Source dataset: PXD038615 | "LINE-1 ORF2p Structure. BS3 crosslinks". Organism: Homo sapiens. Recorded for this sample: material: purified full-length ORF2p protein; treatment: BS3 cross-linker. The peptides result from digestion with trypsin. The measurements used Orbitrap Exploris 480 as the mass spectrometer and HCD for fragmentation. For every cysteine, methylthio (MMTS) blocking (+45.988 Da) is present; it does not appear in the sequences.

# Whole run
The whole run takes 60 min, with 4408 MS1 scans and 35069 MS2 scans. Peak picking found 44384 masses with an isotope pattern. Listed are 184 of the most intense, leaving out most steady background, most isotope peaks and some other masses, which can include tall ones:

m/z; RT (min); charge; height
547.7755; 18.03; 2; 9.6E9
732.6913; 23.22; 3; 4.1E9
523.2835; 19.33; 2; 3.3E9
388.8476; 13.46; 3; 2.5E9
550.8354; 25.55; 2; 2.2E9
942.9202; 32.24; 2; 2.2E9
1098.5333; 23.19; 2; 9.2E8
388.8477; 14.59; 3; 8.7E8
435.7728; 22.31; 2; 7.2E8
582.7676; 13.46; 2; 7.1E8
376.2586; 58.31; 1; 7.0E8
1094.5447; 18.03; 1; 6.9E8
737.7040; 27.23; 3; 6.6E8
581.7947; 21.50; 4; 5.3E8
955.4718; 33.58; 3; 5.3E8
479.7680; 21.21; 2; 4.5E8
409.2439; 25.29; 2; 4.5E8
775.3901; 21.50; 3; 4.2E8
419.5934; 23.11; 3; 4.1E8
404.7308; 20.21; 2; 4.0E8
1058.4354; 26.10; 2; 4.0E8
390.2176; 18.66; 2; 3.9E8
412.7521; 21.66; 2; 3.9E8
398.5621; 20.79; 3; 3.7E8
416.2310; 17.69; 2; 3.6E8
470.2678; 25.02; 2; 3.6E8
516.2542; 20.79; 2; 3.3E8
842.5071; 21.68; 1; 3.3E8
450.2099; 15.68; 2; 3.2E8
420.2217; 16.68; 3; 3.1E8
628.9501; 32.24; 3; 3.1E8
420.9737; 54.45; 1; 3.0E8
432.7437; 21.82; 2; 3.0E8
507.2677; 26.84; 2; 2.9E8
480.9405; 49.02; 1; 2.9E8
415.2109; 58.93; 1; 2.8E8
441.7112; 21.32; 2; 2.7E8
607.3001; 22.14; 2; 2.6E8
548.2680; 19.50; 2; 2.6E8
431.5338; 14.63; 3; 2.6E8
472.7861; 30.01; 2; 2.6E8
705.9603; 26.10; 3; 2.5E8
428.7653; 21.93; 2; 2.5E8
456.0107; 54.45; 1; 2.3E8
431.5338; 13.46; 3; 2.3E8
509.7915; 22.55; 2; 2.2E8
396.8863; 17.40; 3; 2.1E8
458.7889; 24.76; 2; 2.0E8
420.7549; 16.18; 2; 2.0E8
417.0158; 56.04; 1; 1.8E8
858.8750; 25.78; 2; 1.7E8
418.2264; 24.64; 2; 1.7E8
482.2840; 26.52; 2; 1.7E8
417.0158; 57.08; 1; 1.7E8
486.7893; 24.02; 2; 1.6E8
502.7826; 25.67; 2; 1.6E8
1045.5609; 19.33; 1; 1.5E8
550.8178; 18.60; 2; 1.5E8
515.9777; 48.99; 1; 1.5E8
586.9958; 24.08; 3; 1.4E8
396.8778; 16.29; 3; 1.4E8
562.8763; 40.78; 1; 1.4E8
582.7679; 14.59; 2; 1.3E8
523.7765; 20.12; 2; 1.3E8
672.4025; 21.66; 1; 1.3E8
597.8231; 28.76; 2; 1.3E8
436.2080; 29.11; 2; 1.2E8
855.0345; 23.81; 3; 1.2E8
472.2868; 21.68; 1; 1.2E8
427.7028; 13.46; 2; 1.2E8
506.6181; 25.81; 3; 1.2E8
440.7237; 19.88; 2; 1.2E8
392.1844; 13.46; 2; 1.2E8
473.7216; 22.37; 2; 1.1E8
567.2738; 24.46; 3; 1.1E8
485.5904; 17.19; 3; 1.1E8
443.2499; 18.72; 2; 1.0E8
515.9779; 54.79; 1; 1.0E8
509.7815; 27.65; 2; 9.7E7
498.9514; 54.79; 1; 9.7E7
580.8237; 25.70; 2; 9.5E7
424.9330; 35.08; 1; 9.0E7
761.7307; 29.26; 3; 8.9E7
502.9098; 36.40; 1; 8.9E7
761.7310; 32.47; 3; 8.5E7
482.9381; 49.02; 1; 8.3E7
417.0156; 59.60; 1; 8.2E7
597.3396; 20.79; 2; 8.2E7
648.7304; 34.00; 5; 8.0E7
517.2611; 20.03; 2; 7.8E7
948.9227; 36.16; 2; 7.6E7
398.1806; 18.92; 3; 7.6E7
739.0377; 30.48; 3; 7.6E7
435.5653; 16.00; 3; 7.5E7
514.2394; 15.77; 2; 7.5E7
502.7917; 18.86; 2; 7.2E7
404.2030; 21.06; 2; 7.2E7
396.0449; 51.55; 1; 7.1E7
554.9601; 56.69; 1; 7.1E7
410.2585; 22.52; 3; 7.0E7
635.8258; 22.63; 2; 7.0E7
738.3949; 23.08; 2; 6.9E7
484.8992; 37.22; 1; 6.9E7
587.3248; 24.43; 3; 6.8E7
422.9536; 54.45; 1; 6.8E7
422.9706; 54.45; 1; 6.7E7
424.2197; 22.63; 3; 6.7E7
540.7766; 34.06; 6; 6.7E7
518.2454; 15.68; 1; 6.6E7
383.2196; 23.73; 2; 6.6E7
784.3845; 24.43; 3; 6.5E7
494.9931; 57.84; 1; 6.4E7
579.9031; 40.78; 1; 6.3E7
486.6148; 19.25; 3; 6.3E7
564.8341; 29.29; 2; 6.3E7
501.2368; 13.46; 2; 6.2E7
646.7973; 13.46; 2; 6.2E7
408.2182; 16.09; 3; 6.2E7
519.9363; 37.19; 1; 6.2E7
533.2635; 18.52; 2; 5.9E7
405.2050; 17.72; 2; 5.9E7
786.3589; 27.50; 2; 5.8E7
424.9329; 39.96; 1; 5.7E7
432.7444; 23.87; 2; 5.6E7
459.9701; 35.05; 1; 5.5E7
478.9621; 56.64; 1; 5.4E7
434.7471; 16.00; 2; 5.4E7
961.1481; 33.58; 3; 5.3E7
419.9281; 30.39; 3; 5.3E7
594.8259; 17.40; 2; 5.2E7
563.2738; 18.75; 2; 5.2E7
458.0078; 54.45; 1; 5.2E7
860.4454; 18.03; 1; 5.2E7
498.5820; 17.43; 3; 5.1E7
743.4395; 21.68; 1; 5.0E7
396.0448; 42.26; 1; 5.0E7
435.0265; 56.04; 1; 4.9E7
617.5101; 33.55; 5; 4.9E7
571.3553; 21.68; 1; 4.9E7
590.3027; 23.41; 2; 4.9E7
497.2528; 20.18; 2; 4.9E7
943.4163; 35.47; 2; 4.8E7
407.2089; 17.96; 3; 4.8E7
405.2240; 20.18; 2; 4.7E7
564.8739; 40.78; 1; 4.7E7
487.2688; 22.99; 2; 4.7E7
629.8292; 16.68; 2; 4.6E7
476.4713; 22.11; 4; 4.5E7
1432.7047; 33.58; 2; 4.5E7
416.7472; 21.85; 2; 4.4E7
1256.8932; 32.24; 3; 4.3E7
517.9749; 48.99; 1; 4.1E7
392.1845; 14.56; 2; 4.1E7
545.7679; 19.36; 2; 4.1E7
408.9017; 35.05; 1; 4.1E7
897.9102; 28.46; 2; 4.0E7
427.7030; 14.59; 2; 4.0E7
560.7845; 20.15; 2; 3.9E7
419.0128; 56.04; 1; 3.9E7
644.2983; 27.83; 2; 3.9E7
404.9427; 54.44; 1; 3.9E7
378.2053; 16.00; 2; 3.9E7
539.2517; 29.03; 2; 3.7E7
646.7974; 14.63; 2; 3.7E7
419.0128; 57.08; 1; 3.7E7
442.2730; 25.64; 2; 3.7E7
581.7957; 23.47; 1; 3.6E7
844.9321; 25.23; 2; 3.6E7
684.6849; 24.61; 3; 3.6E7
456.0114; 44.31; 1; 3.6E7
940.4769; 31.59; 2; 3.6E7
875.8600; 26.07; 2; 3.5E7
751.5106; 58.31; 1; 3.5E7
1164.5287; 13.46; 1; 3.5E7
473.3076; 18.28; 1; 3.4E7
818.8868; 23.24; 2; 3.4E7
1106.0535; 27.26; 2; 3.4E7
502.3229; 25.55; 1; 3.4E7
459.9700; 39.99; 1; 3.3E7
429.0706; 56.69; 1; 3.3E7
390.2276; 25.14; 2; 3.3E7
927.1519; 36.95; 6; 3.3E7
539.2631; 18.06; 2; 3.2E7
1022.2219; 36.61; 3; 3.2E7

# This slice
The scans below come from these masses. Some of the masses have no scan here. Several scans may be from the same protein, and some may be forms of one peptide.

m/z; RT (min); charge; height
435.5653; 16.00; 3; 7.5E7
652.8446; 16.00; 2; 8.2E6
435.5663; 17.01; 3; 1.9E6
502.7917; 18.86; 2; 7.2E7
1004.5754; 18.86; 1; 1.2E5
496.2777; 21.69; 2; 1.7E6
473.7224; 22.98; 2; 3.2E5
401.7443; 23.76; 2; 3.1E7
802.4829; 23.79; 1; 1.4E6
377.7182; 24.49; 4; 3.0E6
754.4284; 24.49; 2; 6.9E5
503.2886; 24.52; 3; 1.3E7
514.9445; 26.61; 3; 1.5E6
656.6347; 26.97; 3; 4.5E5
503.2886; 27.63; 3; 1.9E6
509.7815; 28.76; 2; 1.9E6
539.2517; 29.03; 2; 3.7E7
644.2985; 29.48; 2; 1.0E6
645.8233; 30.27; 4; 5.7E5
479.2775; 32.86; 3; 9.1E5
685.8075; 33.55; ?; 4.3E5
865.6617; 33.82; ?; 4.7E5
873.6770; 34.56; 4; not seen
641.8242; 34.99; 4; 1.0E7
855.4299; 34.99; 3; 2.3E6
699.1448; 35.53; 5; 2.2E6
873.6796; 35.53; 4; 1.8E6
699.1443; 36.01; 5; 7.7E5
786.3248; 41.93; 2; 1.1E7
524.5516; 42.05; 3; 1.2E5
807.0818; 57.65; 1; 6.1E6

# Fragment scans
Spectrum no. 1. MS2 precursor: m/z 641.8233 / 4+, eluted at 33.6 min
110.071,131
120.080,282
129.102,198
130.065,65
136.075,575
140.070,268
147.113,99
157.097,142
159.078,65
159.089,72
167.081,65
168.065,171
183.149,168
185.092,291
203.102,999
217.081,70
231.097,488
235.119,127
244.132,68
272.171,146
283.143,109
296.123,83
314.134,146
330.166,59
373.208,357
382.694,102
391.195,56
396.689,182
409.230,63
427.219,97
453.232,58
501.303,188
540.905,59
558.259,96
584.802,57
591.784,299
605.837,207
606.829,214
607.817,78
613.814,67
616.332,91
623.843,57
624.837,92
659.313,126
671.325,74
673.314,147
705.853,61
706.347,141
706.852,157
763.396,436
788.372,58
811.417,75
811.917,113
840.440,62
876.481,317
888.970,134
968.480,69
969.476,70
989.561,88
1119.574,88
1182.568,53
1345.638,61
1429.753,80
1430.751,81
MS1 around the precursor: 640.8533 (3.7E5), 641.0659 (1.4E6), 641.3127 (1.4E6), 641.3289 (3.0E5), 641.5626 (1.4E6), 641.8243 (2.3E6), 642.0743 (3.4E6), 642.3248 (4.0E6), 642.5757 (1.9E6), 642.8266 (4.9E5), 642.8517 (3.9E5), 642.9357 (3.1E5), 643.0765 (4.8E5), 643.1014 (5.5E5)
Candidates:
  TEPSEIMPHIYNYLIFDKPEK (almost certain)
Annotated peaks: imm. H (110.071), imm. F (120.080), y1-H2O (129.102), imm. Y (136.075), y1 (147.113), int PS-CO (157.097), int PS-H2O (167.081), int PS (185.092), a2 (203.102), int SE (217.081), b2 (231.097), int PH (235.119), int EPS-H2O (296.123), int EPS (314.134), int SEI (330.166), y3 (373.208), int IYN (391.195), int PSEI (427.219), y4 (501.303), int PSEIM (558.259), y5 (616.332), y10-H2O 2+ (624.837), y11-NH3 2+ (706.852), y6 (763.396), int PHIYNY (788.372), y13 2+ (840.440), y7 (876.481), y14 2+ (888.970), y8 (989.561), y11 (1429.753), y11 iso1 (1430.751)

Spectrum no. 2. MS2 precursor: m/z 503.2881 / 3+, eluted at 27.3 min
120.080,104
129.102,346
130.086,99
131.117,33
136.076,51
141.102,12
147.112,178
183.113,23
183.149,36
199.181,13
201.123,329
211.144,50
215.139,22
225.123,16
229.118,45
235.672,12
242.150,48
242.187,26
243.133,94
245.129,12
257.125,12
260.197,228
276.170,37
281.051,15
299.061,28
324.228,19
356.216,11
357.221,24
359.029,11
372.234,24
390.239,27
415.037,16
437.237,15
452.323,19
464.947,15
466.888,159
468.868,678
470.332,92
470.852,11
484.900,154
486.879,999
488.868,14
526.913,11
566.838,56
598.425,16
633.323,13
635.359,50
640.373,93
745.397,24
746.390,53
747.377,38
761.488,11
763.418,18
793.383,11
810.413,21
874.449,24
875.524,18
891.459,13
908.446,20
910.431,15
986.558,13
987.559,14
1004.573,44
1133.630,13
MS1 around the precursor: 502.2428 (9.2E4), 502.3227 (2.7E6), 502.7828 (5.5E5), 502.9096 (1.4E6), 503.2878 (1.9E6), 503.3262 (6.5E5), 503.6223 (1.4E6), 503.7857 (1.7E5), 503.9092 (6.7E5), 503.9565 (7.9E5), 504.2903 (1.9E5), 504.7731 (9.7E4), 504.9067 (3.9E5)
Candidates:
  DLFKENYKPLLK (almost certain)
Annotated peaks: imm. F (120.080), y1-H2O (129.102), y1-NH3 (130.086), imm. Y (136.076), y1 (147.112), a2 (201.123), b2 (229.118), y4 2+ (235.672), y2-H2O (242.187), y2 (260.197), int PLL (324.228), y4-H2O (452.323), y11 3+ (464.947), y4 (470.332), y9 2+ (566.838), y5 (598.425), b5 (633.323), y10 2+ (640.373), y6 (761.488), y7 (875.524), b7 (910.431), y8-H2O (986.558), y8-NH3 (987.559), y8 (1004.573)

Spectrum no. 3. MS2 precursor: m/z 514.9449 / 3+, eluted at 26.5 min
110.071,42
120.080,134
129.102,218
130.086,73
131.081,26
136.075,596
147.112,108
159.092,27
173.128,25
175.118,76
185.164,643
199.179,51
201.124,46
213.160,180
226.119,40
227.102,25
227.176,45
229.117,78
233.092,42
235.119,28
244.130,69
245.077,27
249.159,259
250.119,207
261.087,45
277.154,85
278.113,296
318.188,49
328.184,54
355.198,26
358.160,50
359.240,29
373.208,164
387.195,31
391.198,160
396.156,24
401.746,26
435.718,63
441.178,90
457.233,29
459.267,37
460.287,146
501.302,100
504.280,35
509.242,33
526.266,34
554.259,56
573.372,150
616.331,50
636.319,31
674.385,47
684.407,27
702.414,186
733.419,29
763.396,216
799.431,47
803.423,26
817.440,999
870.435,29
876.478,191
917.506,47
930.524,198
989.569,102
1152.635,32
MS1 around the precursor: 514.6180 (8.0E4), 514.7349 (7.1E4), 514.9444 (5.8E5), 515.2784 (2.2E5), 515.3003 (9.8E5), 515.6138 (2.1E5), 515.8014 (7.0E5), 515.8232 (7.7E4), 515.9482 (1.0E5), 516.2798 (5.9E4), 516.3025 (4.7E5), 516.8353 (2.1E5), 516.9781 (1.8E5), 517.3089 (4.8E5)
Against scan 1, this peptide measures about 1021.45 Da lighter. Shared peaks include scan 1's y1, y3, y4, y5, y6, y7 and y8.
Candidates:
  IYNYLIFDKPEK (almost certain)
Annotated peaks: imm. F (120.080), y1-H2O (129.102), y1-NH3 (130.086), imm. Y (136.075), y1 (147.112), a2 (249.159), b2 (277.154), y3-H2O (355.198), y3 (373.208), b3 (391.198), int YNY (441.178), y4 (501.302), int NYLI (504.280), a4 (526.266), b4 (554.259), y5 (616.331), y6 (763.396), y7 (876.478), y8 (989.569), y9 (1152.635)

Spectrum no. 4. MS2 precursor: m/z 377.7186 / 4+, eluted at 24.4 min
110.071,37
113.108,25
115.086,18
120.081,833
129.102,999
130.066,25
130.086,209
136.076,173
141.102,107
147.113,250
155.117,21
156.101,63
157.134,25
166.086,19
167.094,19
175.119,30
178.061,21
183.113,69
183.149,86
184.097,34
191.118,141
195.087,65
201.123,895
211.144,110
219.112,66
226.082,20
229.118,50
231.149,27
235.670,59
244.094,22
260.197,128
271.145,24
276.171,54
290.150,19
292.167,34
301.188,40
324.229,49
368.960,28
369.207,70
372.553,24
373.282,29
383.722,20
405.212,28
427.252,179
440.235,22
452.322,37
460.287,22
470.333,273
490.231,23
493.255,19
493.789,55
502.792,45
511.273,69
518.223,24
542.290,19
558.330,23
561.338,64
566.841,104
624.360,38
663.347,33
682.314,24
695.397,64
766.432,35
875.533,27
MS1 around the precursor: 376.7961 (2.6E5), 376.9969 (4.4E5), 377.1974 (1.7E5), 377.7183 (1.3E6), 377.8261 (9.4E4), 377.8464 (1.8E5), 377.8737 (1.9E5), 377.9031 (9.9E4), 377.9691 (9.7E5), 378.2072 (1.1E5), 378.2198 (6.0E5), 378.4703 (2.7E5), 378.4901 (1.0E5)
The same neutral mass as scan 2, at another charge, but 3 min earlier. Recurring here: that scan's b2, y1, y2, y4, y4 2+, y7 and y9 2+.
Candidates:
  DLFKENYKPLLK (almost certain)
Annotated peaks: imm. F (120.081), y1-H2O (129.102), y1-NH3 (130.086), imm. Y (136.076), y1 (147.113), int PL-CO (183.149), a2 (201.123), int PL (211.144), int EN-H2O (226.082), b2 (229.118), y4 2+ (235.670), int EN (244.094), y2 (260.197), int FK (276.171), int YK (292.167), int PLL (324.229), y3 (373.282), int FKE (405.212), y10 3+ (427.252), y4-H2O (452.322), y4 (470.333), y8-H2O 2+ (493.789), y8 2+ (502.792), y9-NH3 2+ (558.330), y9 2+ (566.841), y7 (875.533)

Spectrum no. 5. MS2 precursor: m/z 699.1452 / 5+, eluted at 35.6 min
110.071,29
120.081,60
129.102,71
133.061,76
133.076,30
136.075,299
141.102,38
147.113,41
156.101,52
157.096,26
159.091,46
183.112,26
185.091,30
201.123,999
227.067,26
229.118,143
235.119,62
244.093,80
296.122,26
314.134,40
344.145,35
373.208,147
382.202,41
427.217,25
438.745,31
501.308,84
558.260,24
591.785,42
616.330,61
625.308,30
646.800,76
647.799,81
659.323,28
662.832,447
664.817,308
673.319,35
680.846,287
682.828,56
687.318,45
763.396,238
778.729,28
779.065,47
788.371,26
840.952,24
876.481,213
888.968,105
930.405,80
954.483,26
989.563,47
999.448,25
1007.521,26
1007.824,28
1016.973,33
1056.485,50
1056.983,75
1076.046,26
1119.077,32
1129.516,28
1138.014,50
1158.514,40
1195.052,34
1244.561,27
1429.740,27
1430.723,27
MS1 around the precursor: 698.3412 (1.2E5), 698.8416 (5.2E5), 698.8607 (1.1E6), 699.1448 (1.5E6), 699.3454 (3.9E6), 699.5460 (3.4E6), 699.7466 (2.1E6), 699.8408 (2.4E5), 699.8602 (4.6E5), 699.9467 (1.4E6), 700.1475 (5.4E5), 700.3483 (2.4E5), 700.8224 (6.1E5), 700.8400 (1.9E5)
Relative to scan 1, this peptide measures about 927.43 Da heavier. The peaks in common include that scan's y3, y4, y5, y6, y7, y8, y11 and y14 2+. Moved by the same mass: that scan's b2 to 1158.514 (b9 here).
Candidates:
  DIDQWNRTEPSEIMPHIYNYLIFDKPEK (almost certain)
Annotated peaks: imm. H (110.071), imm. F (120.081), y1-H2O (129.102), imm. Y (136.075), y1 (147.113), int PS-CO (157.096), imm. W (159.091), int PS (185.091), a2 (201.123), b2 (229.118), int PH (235.119), int DQ (244.093), int EPS-H2O (296.122), int EPS (314.134), b3 (344.145), y3 (373.208), y6 2+ (382.202), int PSEI (427.217), y7 2+ (438.745), y4 (501.308), int PSEIM (558.260), y5 (616.330), int PHIYN (625.308), y6 (763.396), y19 3+ (778.729), y19 3+ iso1 (779.065), int PHIYNY (788.371), y7 (876.481), y14 2+ (888.968), y15 2+ (954.483), y8 (989.563), y18 2+ (1119.077), b9 (1158.514), y11 (1429.740)

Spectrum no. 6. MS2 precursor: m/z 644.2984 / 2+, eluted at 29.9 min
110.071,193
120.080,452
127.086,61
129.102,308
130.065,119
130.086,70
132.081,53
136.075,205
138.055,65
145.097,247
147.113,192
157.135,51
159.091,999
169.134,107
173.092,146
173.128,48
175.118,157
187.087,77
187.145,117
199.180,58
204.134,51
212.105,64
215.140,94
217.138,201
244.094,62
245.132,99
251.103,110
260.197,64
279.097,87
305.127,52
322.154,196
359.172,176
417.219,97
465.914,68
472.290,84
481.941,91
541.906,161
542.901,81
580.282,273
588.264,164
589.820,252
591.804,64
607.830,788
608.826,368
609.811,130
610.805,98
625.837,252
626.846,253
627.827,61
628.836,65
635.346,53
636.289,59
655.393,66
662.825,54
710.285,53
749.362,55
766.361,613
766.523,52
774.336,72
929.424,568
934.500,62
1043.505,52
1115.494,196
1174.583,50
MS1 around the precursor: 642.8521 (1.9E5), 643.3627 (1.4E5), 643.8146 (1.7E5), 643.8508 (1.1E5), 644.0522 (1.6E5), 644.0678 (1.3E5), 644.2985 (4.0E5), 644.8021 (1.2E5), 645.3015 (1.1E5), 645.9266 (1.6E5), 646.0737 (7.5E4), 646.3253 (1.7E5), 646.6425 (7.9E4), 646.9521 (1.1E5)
Candidates:
  TAWYWYQNR (almost certain)
Annotated peaks: imm. Y (136.075), a2 (145.097), imm. W (159.091), b2 (173.092), y1 (175.118), b3 (359.172), y3 (417.219), y4 (580.282), y5 (766.361), y6 (929.424), y7 (1115.494)

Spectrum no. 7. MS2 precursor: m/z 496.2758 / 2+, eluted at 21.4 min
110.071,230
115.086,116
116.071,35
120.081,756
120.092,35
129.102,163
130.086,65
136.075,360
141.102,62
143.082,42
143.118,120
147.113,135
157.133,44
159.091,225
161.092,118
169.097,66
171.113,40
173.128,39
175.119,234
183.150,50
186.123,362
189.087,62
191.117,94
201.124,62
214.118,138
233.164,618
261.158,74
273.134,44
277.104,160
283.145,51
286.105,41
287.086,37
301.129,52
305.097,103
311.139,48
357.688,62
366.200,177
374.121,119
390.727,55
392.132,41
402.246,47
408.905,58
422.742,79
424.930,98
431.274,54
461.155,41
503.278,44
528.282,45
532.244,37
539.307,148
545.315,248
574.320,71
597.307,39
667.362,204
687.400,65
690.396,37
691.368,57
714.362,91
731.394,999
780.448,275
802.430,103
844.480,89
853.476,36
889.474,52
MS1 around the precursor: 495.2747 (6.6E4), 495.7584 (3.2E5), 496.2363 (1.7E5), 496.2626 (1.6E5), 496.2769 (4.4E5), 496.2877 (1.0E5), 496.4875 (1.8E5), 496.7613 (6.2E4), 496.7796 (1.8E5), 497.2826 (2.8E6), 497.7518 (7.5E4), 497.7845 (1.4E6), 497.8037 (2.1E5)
Candidates:
  FIWNQKR (more likely than not)
Annotated peaks: imm. F (120.081), imm. W (159.091), y1 (175.119), a2 (233.164), b2 (261.158), int WN-CO (273.134), int WN (301.129), y5-NH3 2+ (357.688), y5 2+ (366.200), y6 2+ (422.742), y3 (431.274), y4 (545.315), y5-NH3 (714.362), y5 (731.394), y6 (844.480)

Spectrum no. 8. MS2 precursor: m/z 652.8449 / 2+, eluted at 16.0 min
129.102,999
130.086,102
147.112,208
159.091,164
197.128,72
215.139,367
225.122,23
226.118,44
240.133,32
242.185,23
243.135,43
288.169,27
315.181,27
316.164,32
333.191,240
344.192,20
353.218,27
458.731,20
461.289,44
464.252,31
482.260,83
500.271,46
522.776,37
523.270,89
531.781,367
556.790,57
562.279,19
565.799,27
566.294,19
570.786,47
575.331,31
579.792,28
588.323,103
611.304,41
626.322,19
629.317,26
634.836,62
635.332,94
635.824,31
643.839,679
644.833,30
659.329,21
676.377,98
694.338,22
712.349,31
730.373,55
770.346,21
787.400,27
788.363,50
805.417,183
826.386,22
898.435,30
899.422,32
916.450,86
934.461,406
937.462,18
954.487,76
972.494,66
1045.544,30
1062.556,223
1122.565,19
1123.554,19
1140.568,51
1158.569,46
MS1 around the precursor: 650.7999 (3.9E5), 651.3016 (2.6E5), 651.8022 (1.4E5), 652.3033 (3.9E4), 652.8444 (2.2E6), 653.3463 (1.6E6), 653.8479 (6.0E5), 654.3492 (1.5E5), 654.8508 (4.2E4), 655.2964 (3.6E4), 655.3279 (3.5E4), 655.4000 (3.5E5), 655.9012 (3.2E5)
Candidates: no reliable match

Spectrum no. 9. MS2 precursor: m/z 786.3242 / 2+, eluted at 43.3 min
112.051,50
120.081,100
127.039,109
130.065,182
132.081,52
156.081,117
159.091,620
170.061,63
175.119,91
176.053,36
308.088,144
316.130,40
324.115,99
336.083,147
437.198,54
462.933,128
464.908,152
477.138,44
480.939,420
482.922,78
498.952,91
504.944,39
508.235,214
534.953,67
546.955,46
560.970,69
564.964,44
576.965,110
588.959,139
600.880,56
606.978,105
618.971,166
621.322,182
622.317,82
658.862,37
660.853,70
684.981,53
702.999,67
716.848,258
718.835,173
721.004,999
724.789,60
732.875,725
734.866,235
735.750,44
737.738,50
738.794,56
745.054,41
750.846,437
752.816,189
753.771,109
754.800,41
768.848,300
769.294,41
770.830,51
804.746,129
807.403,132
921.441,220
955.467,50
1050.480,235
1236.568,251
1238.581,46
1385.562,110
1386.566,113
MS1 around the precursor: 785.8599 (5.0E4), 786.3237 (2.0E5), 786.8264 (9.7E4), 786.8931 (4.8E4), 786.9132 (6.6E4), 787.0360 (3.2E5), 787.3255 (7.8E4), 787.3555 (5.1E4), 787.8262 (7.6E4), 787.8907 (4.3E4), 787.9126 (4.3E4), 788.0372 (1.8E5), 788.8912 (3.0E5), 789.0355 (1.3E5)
Candidates:
  WCWENWLAICR (almost certain)
Annotated peaks: imm. W (159.091), y1 (175.119), a2 (308.088), y2 (324.115), b2 (336.083), y3 (437.198), y4 (508.235), y5 (621.322), y6 (807.403), y7 (921.441), y8 (1050.480), y9 (1236.568), y10 (1385.562), y10 iso1 (1386.566)

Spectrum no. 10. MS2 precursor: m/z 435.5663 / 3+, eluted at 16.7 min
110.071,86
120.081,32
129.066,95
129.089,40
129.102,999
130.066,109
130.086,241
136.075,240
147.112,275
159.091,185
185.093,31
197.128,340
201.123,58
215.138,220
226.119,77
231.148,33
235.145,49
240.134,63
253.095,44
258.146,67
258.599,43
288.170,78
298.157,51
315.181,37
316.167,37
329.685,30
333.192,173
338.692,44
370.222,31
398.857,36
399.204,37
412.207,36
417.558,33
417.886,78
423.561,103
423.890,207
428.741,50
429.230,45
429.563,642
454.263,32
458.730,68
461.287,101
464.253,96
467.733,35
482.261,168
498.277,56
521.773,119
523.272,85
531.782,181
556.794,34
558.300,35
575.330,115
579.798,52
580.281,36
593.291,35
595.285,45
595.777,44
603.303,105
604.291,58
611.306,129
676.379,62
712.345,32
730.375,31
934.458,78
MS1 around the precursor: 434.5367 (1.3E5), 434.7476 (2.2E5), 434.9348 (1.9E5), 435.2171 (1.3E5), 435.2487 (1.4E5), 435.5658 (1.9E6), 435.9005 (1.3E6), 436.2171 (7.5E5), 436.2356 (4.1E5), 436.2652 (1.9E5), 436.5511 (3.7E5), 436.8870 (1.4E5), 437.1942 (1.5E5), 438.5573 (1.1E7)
Candidates: unidentified

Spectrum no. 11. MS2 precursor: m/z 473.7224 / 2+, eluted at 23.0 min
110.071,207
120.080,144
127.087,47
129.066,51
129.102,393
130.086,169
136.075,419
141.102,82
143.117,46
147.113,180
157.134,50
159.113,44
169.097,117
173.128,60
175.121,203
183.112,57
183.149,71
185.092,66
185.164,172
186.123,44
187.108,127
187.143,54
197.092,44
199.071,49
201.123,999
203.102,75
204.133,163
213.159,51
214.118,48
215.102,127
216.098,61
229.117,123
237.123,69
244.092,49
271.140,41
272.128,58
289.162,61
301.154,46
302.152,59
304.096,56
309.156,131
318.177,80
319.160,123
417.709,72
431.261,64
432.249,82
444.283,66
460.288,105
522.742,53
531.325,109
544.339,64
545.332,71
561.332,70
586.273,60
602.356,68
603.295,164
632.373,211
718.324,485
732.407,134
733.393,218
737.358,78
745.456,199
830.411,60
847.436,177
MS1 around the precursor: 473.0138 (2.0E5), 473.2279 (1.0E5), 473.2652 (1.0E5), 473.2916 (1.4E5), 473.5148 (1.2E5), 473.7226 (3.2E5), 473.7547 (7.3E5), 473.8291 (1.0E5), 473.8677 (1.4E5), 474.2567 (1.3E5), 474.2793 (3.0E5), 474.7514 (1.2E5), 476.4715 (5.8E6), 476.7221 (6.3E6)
Candidates: unassigned

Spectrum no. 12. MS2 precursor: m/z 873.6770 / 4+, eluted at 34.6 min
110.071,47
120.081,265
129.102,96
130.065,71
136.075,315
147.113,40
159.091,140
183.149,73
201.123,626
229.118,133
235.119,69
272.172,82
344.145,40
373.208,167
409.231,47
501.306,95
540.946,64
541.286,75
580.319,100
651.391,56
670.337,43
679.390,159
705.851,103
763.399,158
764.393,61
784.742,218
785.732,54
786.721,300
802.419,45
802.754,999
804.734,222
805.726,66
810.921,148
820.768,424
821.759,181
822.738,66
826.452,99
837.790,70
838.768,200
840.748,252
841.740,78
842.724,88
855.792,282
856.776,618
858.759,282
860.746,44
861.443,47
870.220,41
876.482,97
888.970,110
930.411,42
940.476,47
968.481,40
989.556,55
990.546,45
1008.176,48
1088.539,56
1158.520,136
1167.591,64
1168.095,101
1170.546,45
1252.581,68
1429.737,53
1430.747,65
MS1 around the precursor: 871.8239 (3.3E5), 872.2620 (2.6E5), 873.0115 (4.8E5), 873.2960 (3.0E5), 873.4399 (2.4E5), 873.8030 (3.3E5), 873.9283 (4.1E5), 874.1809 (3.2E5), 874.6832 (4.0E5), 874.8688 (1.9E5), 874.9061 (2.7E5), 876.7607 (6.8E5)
The same neutral mass as scan 5, in a different charge state. Shared peaks include that scan's y1, y3, y4, y6, y7, y8, y11 and y14 2+.
Candidates:
  DIDQWNRTEPSEIMPHIYNYLIFDKPEK (highly likely)
Annotated peaks: imm. H (110.071), imm. F (120.081), y1-H2O (129.102), imm. Y (136.075), y1 (147.113), imm. W (159.091), a2 (201.123), b2 (229.118), b3 (344.145), y3 (373.208), y4 (501.306), y6 (763.399), y20 3+ (821.759), y7 (876.482), y14 2+ (888.970), y8 (989.556), y26 3+ (1088.539), b9 (1158.520), y19 2+ (1167.591), y19 2+ iso1 (1168.095), b19 2+ (1170.546), y11 (1429.737), y11 iso1 (1430.747)

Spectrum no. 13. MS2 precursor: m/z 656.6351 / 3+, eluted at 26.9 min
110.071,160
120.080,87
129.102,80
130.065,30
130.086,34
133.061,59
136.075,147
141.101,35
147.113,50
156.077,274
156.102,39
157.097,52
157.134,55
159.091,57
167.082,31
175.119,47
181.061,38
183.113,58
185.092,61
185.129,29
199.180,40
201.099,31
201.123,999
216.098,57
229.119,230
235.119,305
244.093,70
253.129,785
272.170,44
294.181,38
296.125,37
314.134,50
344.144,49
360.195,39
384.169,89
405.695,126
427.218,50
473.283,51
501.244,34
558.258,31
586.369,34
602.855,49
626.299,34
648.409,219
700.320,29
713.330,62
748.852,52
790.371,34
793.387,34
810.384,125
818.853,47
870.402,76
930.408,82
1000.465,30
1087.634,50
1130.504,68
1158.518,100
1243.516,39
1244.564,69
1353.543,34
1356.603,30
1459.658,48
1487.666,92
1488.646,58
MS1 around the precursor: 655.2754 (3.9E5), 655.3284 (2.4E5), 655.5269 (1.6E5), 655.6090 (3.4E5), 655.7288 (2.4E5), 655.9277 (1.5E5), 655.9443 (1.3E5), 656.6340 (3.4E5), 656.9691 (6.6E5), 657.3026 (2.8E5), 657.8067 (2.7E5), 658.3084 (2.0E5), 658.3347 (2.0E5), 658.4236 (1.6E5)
Relative to scan 12, the neutral mass is about 1523.80 Da lighter. Recurring here: that scan's b2, b3 and b9. Moved by the same mass, divided by the ion's charge: that scan's y19 2+ to 405.695 (y7 2+ here).
Candidates:
  DIDQWNRTEPSEIMPH (almost certain)
Annotated peaks: imm. H (110.071), y1 (156.077), int PS-CO (157.097), imm. W (159.091), int PS-H2O (167.082), int PS (185.092), a2 (201.123), int DQ-CO (216.098), b2 (229.119), y2-H2O (235.119), int DQ (244.093), y2 (253.129), int EPS-H2O (296.125), int EPS (314.134), b3 (344.144), y3 (384.169), y7 2+ (405.695), int PSEI (427.218), int NRTE (501.244), int PSEIM (558.258), y5 (626.299), y6 (713.330), y12 2+ (748.852), y7 (810.384), y14 2+ (870.402), b9 (1158.518)

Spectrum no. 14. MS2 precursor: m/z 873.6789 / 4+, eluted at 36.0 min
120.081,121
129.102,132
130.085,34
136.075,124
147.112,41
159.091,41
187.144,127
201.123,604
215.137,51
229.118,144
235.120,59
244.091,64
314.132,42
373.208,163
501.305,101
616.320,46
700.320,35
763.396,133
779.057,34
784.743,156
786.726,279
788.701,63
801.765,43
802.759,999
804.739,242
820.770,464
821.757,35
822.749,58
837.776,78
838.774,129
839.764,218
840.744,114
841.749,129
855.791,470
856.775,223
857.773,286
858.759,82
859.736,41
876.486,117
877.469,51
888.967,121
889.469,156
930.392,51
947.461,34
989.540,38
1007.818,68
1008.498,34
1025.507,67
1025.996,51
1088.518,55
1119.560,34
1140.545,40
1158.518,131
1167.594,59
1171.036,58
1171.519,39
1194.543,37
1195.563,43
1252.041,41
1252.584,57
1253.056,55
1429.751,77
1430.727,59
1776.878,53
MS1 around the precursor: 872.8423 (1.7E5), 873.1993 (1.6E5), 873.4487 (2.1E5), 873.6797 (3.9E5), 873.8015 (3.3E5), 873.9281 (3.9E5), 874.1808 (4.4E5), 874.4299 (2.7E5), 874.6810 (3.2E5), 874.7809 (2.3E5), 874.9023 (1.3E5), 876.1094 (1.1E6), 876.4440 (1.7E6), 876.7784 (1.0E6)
Same neutral mass as scan 5, at another charge and at about the same time. Shared peaks include scan 5's y1, y3, y4, y5, y6, y7, y11 and y14 2+.
Candidates:
  DIDQWNRTEPSEIMPHIYNYLIFDKPEK (highly likely)
Annotated peaks: imm. F (120.081), y1-H2O (129.102), y1-NH3 (130.085), imm. Y (136.075), y1 (147.112), imm. W (159.091), a2 (201.123), b2 (229.118), int EPS (314.132), y3 (373.208), y4 (501.305), y5 (616.320), y6 (763.396), y20 3+ (821.757), y7 (876.486), y14 2+ (888.967), y14 2+ iso1 (889.469), y26 3+ (1088.518), b9 (1158.518), y19 2+ (1167.594), y11 (1429.751)

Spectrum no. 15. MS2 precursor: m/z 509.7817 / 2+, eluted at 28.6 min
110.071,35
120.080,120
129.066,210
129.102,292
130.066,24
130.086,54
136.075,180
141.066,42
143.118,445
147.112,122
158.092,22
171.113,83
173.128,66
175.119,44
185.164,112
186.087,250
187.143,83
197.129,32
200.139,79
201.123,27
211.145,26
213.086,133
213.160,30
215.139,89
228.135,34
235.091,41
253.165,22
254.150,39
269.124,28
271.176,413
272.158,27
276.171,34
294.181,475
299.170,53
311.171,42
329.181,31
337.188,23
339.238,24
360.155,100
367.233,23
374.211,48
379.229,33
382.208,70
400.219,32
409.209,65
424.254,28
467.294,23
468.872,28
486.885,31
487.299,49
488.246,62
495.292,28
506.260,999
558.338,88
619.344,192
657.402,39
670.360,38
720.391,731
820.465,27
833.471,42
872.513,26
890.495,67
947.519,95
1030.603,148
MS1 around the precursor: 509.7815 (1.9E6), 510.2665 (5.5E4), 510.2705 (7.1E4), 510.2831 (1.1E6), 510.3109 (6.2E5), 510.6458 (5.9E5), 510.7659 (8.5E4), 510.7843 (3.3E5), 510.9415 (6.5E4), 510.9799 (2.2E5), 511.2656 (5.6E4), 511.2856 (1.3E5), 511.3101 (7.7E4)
Candidates:
  AGGITLPDFK (almost certain)
Annotated peaks: imm. F (120.080), b2 (129.066), y1-H2O (129.102), y1-NH3 (130.086), int GI-CO (143.118), y1 (147.112), a3 (158.092), int GI (171.113), b3 (186.087), int IT-CO (187.143), int IT-H2O (197.129), int LP (211.145), int PD (213.086), int IT (215.139), int GGI (228.135), int GIT-H2O (254.150), a4 (271.176), int GIT (272.158), y2-H2O (276.171), y2 (294.181), b4 (299.170), int GGIT (329.181), int PDF (360.155), b5-H2O (382.208), b5 (400.219), y3 (409.209), y4-H2O (488.246), b6-H2O (495.292), y4 (506.260), y5 (619.344), y6 (720.391), y7 (833.471), y8 (890.495), y9 (947.519)
Another precursor seems to contribute: IVGTKPLYVALAQR, 3+, precursor 510.31. Ions: y1 (175.119), b2 (213.160), y3 (374.211), y4 (487.299), y5 (558.338), y6 (657.402), y7 (820.465), y9 (1030.603)

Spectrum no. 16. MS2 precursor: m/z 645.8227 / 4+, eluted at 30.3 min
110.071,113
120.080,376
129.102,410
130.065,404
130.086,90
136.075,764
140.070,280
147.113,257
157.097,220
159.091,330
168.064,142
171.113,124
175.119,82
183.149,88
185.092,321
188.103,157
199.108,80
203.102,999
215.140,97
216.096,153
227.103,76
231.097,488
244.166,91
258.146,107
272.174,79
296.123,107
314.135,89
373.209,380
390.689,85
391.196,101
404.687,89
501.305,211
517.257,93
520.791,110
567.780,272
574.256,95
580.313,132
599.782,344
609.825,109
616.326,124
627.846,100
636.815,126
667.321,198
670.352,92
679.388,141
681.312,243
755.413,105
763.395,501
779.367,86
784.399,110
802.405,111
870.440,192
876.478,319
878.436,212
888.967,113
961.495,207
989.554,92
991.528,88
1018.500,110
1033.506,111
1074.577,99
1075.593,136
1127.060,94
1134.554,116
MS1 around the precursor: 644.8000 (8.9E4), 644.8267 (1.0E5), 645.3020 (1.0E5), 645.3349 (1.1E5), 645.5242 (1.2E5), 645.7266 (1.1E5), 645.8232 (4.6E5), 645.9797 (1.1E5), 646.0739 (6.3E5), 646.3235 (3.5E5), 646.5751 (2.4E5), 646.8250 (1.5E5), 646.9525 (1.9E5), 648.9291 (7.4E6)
Relative to scan 1, the neutral mass is about 16.00 Da heavier. Shared peaks include scan 1's y1, y3, y4, y5, y6, y7, y8 and y14 2+.
Candidates:
  TEPSEIM[+15.9949]PHIYNYLIFDKPEK (almost certain)
Annotated peaks: imm. H (110.071), imm. F (120.080), y1-H2O (129.102), y1-NH3 (130.086), imm. Y (136.075), y1 (147.113), int PS-CO (157.097), int PS (185.092), int EP-CO (199.108), a2 (203.102), int EP (227.103), b2 (231.097), y2-H2O (258.146), int EPS-H2O (296.123), int EPS (314.135), y3 (373.209), int IYN (391.196), y4 (501.305), int PSEIM[+15.9949] (574.256), y5 (616.326), y6 (763.395), y7 (876.478), y14 2+ (888.967), y8 (989.554), y18 2+ (1127.060)

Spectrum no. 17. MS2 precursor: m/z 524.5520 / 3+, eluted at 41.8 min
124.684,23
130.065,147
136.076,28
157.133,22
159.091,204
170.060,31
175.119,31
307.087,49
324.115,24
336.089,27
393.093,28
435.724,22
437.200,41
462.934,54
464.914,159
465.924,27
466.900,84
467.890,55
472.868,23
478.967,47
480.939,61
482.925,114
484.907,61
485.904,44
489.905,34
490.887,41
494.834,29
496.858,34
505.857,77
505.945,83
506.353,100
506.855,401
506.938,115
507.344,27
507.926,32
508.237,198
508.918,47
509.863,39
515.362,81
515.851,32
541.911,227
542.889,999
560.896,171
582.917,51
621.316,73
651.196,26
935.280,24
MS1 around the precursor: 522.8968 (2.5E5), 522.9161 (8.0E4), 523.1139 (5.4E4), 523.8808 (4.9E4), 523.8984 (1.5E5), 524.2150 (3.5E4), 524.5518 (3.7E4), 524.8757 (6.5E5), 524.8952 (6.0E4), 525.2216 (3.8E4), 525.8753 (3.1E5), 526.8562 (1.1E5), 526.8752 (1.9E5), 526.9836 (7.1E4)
The same neutral mass as scan 9, in a different charge state, but 2 min earlier. The peaks in common include scan 9's b2, y1, y2, y3, y4 and y5.
Candidates:
  WCWENWLAICR (almost certain)
Annotated peaks: imm. W (159.091), y1 (175.119), y2-NH3 (307.087), y2 (324.115), b2 (336.089), y3 (437.200), y4 (508.237), y5 (621.316), b4 (651.196)

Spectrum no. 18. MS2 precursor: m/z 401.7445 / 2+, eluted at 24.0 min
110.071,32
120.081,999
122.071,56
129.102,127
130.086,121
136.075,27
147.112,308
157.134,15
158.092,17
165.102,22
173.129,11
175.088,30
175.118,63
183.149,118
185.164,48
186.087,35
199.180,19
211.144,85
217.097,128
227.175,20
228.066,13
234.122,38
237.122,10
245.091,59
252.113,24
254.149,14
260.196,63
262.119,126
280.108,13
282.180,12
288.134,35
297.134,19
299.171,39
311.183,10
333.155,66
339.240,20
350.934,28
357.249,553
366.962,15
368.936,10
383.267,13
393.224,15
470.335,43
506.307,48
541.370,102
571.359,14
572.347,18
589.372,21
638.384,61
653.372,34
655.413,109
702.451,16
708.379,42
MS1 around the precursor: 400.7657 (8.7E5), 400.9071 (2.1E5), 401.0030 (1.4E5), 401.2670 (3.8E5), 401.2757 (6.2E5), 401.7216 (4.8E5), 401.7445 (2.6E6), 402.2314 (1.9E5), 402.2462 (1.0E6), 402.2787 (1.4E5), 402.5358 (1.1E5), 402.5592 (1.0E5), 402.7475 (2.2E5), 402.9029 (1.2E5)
Candidates:
  FNAIPIK (highly likely)
Annotated peaks: imm. F (120.081), y1-H2O (129.102), y1-NH3 (130.086), y1 (147.112), int NA-CO (158.092), int IP-CO (183.149), int NA (186.087), int IP (211.144), a2 (234.122), b2-NH3 (245.091), y2 (260.196), b2 (262.119), int AIP (282.180), int NAI (299.171), b3 (333.155), y3-H2O (339.240), y3 (357.249), y4 (470.335), y5 (541.370), y6-NH3 (638.384), y6 (655.413)

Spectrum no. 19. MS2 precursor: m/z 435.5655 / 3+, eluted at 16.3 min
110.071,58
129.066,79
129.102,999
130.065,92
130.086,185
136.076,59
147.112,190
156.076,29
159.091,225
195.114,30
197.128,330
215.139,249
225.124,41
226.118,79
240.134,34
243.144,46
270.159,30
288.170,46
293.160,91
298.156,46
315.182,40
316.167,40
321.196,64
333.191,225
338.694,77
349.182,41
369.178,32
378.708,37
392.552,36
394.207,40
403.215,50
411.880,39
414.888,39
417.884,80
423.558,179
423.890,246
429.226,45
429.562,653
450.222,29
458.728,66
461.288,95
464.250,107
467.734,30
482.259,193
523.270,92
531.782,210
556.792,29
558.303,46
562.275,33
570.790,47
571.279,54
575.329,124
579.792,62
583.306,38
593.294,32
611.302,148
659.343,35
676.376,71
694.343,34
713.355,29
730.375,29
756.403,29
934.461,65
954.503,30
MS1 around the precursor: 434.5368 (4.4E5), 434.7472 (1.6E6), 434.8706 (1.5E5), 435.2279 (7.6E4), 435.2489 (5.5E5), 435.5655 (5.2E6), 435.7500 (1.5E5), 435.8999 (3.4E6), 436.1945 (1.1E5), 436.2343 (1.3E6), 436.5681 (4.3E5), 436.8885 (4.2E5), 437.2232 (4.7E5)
Candidates: no reliable match

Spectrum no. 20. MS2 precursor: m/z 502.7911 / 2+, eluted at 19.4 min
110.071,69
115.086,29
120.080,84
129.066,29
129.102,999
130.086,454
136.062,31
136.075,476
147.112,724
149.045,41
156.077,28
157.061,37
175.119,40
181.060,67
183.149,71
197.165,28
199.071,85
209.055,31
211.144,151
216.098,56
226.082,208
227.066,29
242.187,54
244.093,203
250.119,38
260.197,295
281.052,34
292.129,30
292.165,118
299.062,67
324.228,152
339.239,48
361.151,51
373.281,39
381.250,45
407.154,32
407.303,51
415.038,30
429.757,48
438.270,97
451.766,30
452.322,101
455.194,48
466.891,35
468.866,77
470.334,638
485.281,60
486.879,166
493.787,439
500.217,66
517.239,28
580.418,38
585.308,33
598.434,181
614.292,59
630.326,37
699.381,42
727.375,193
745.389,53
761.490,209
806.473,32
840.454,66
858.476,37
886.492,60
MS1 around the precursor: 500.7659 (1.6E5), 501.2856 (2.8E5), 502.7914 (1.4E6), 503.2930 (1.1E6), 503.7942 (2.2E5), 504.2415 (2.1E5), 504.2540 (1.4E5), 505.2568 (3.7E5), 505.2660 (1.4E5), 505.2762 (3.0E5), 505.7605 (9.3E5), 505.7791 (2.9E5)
Against scan 2, the neutral mass is about 503.27 Da lighter. Recurring here: that scan's y1, y2, y4, y5 and y6. Shifted by that mass: that scan's b7 to 407.154 (b3 here).
Candidates:
  ENYKPLLK (almost certain)
Annotated peaks: y1-H2O (129.102), y1-NH3 (130.086), imm. Y (136.075), y1 (147.112), int PL-CO (183.149), int PL (211.144), a2 (216.098), b2-H2O (226.082), b2-NH3 (227.066), y2-H2O (242.187), b2 (244.093), y2 (260.197), int YK (292.165), int PLL (324.228), int KPL (339.239), y3 (373.281), y6 2+ (381.250), b3 (407.154), y7-NH3 2+ (429.757), y7 2+ (438.270), y4-H2O (452.322), y4 (470.334), precursor-H2O 2+ (493.787), b4-H2O (517.239), y5 (598.434), b5-H2O (614.292), b6-H2O (727.375), b6 (745.389), y6 (761.490), b7-H2O (840.454), b7 (858.476)

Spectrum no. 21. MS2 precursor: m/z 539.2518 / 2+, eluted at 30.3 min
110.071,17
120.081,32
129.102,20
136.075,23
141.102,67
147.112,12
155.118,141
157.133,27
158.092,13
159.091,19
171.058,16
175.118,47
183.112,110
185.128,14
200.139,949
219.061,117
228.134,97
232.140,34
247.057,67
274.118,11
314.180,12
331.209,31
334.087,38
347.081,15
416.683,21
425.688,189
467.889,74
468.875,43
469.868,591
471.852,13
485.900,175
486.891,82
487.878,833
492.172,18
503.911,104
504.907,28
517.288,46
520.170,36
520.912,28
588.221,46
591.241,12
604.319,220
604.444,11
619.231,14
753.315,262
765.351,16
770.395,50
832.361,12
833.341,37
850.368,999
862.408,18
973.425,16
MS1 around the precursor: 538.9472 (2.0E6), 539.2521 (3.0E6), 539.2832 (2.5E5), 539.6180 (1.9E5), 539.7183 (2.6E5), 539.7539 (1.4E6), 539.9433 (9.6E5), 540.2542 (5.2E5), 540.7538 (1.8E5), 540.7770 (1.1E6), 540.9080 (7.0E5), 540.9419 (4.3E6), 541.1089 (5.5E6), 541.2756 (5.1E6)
Candidates:
  NIPCSWVGR (almost certain)
Annotated peaks: y1-NH3 (158.092), imm. W (159.091), y1 (175.118), a2 (200.139), int PC-CO (219.061), b2 (228.134), y2 (232.140), int PC (247.057), int SW (274.118), y3-NH3 (314.180), y3 (331.209), int PCS (334.087), y7-H2O 2+ (416.683), y7 2+ (425.688), y4 (517.288), int PCSW (520.170), y5 (604.319), int PCSWV (619.231), y6 (753.315), y7-H2O (832.361), y7-NH3 (833.341), y7 (850.368)

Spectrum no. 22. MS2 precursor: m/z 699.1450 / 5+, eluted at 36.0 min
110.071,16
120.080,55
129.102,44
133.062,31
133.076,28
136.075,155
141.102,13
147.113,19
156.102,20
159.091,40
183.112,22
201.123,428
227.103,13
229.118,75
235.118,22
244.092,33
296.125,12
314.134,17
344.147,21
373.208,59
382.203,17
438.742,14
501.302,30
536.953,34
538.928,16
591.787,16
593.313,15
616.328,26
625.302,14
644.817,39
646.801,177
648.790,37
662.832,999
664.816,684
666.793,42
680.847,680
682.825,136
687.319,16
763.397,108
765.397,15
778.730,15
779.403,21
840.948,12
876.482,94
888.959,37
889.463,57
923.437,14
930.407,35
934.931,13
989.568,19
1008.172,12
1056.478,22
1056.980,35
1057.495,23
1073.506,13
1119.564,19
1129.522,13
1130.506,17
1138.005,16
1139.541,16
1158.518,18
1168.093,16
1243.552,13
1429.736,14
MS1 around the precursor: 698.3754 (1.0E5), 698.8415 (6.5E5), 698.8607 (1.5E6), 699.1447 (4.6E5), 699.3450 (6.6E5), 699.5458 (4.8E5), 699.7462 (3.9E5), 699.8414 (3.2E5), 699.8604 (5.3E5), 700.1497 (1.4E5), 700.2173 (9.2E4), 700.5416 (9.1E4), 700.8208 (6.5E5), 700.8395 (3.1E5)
Same precursor as scan 5 and at about the same time. The peaks in common include that scan's y6, y6 2+, y7, y7 2+, y8, y11, y14 2+ and y19 3+.
Candidates:
  DIDQWNRTEPSEIMPHIYNYLIFDKPEK (highly likely)
Annotated peaks: imm. H (110.071), imm. F (120.080), y1-H2O (129.102), imm. Y (136.075), y1 (147.113), imm. W (159.091), a2 (201.123), b2 (229.118), int EPS-H2O (296.125), int EPS (314.134), b3 (344.147), y3 (373.208), y6 2+ (382.203), y7 2+ (438.742), y4 (501.302), y5 (616.328), y6 (763.397), y19 3+ (778.730), y7 (876.482), y14 2+ (888.959), y14 2+ iso1 (889.463), y8 (989.568), b9 (1158.518), b20-NH3 2+ (1243.552), y11 (1429.736)

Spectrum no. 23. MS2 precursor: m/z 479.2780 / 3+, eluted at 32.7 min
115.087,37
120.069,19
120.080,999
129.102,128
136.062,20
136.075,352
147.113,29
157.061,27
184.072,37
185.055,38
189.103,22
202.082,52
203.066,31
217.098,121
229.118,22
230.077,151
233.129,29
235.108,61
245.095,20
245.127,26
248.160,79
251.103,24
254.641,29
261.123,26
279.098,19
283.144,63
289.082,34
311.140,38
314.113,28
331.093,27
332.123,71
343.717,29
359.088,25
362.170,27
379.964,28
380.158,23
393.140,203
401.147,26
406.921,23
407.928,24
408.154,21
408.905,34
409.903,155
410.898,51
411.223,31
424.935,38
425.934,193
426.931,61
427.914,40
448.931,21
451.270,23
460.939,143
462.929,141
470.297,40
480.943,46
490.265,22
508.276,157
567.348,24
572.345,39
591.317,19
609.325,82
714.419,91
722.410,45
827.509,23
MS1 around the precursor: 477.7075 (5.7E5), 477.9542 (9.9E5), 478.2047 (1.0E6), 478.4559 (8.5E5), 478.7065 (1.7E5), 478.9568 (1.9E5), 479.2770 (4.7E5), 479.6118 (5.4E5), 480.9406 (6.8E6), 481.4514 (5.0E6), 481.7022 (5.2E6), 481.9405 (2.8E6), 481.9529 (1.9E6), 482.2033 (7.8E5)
Candidates:
  LKLDPFLTPYTK (almost certain)
Annotated peaks: imm. F (120.080), y1-H2O (129.102), imm. Y (136.075), y1 (147.113), int LD (229.118), int PY-CO (233.129), int PF (245.127), y2 (248.160), y4 2+ (254.641), int PY (261.123), int TPY (362.170), y3 (411.223), b4 (470.297), y4-H2O (490.265), y4 (508.276), b5 (567.348), y5-H2O (591.317), y5 (609.325), b6 (714.419), y6 (722.410), b7 (827.509)

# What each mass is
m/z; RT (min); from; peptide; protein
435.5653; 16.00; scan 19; no label; -
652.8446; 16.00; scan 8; no label; -
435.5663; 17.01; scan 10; no label; -
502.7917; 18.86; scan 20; ENYKPLLK; LINE-1 retrotransposable element ORF2 protein (O00370)
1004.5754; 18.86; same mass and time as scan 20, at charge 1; ENYKPLLK; LINE-1 retrotransposable element ORF2 protein (O00370)
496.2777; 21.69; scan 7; FIWNQKR (uncertain); LINE-1 retrotransposable element ORF2 protein (O00370), if the peptide is right
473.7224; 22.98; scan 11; no label; -
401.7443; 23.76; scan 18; FNAIPIK; LINE-1 retrotransposable element ORF2 protein (O00370)
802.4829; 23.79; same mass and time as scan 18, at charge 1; FNAIPIK; LINE-1 retrotransposable element ORF2 protein (O00370)
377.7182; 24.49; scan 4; DLFKENYKPLLK; LINE-1 retrotransposable element ORF2 protein (O00370)
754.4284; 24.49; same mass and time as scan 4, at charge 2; DLFKENYKPLLK; LINE-1 retrotransposable element ORF2 protein (O00370)
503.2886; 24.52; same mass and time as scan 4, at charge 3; DLFKENYKPLLK; LINE-1 retrotransposable element ORF2 protein (O00370)
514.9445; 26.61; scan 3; IYNYLIFDKPEK; LINE-1 retrotransposable element ORF2 protein (O00370)
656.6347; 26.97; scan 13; DIDQWNRTEPSEIMPH; LINE-1 retrotransposable element ORF2 protein (O00370)
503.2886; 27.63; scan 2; DLFKENYKPLLK; LINE-1 retrotransposable element ORF2 protein (O00370)
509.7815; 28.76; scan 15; AGGITLPDFK; LINE-1 retrotransposable element ORF2 protein (O00370)
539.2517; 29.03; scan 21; NIPCSWVGR; LINE-1 retrotransposable element ORF2 protein (O00370)
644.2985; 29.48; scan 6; TAWYWYQNR; LINE-1 retrotransposable element ORF2 protein (O00370)
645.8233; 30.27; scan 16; TEPSEIM[+15.9949]PHIYNYLIFDKPEK; LINE-1 retrotransposable element ORF2 protein (O00370)
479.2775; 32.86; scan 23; LKLDPFLTPYTK; LINE-1 retrotransposable element ORF2 protein (O00370)
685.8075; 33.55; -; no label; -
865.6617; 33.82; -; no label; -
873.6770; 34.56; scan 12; DIDQWNRTEPSEIMPHIYNYLIFDKPEK; LINE-1 retrotransposable element ORF2 protein (O00370)
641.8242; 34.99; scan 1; TEPSEIMPHIYNYLIFDKPEK; LINE-1 retrotransposable element ORF2 protein (O00370)
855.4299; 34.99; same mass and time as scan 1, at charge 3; TEPSEIMPHIYNYLIFDKPEK; LINE-1 retrotransposable element ORF2 protein (O00370)
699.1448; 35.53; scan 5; DIDQWNRTEPSEIMPHIYNYLIFDKPEK; LINE-1 retrotransposable element ORF2 protein (O00370)
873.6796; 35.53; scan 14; DIDQWNRTEPSEIMPHIYNYLIFDKPEK; LINE-1 retrotransposable element ORF2 protein (O00370)
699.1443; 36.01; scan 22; DIDQWNRTEPSEIMPHIYNYLIFDKPEK; LINE-1 retrotransposable element ORF2 protein (O00370)
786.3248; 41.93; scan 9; WCWENWLAICR; LINE-1 retrotransposable element ORF2 protein (O00370)
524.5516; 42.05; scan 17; WCWENWLAICR; LINE-1 retrotransposable element ORF2 protein (O00370)
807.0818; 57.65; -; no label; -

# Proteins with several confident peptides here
- Scans 1, 2, 3, 4, 5, 6, 9, 12, 13, 14, 15, 16, 17, 18, 20, 21, 22 and 23: 12 peptides of LINE-1 retrotransposable element ORF2 protein (O00370). These scans cover residues 779-790, 801-809, 825-831, 867-876, 886-922, 935-945 and 947-958 of its 1275 residues. Scan 7 may belong here too.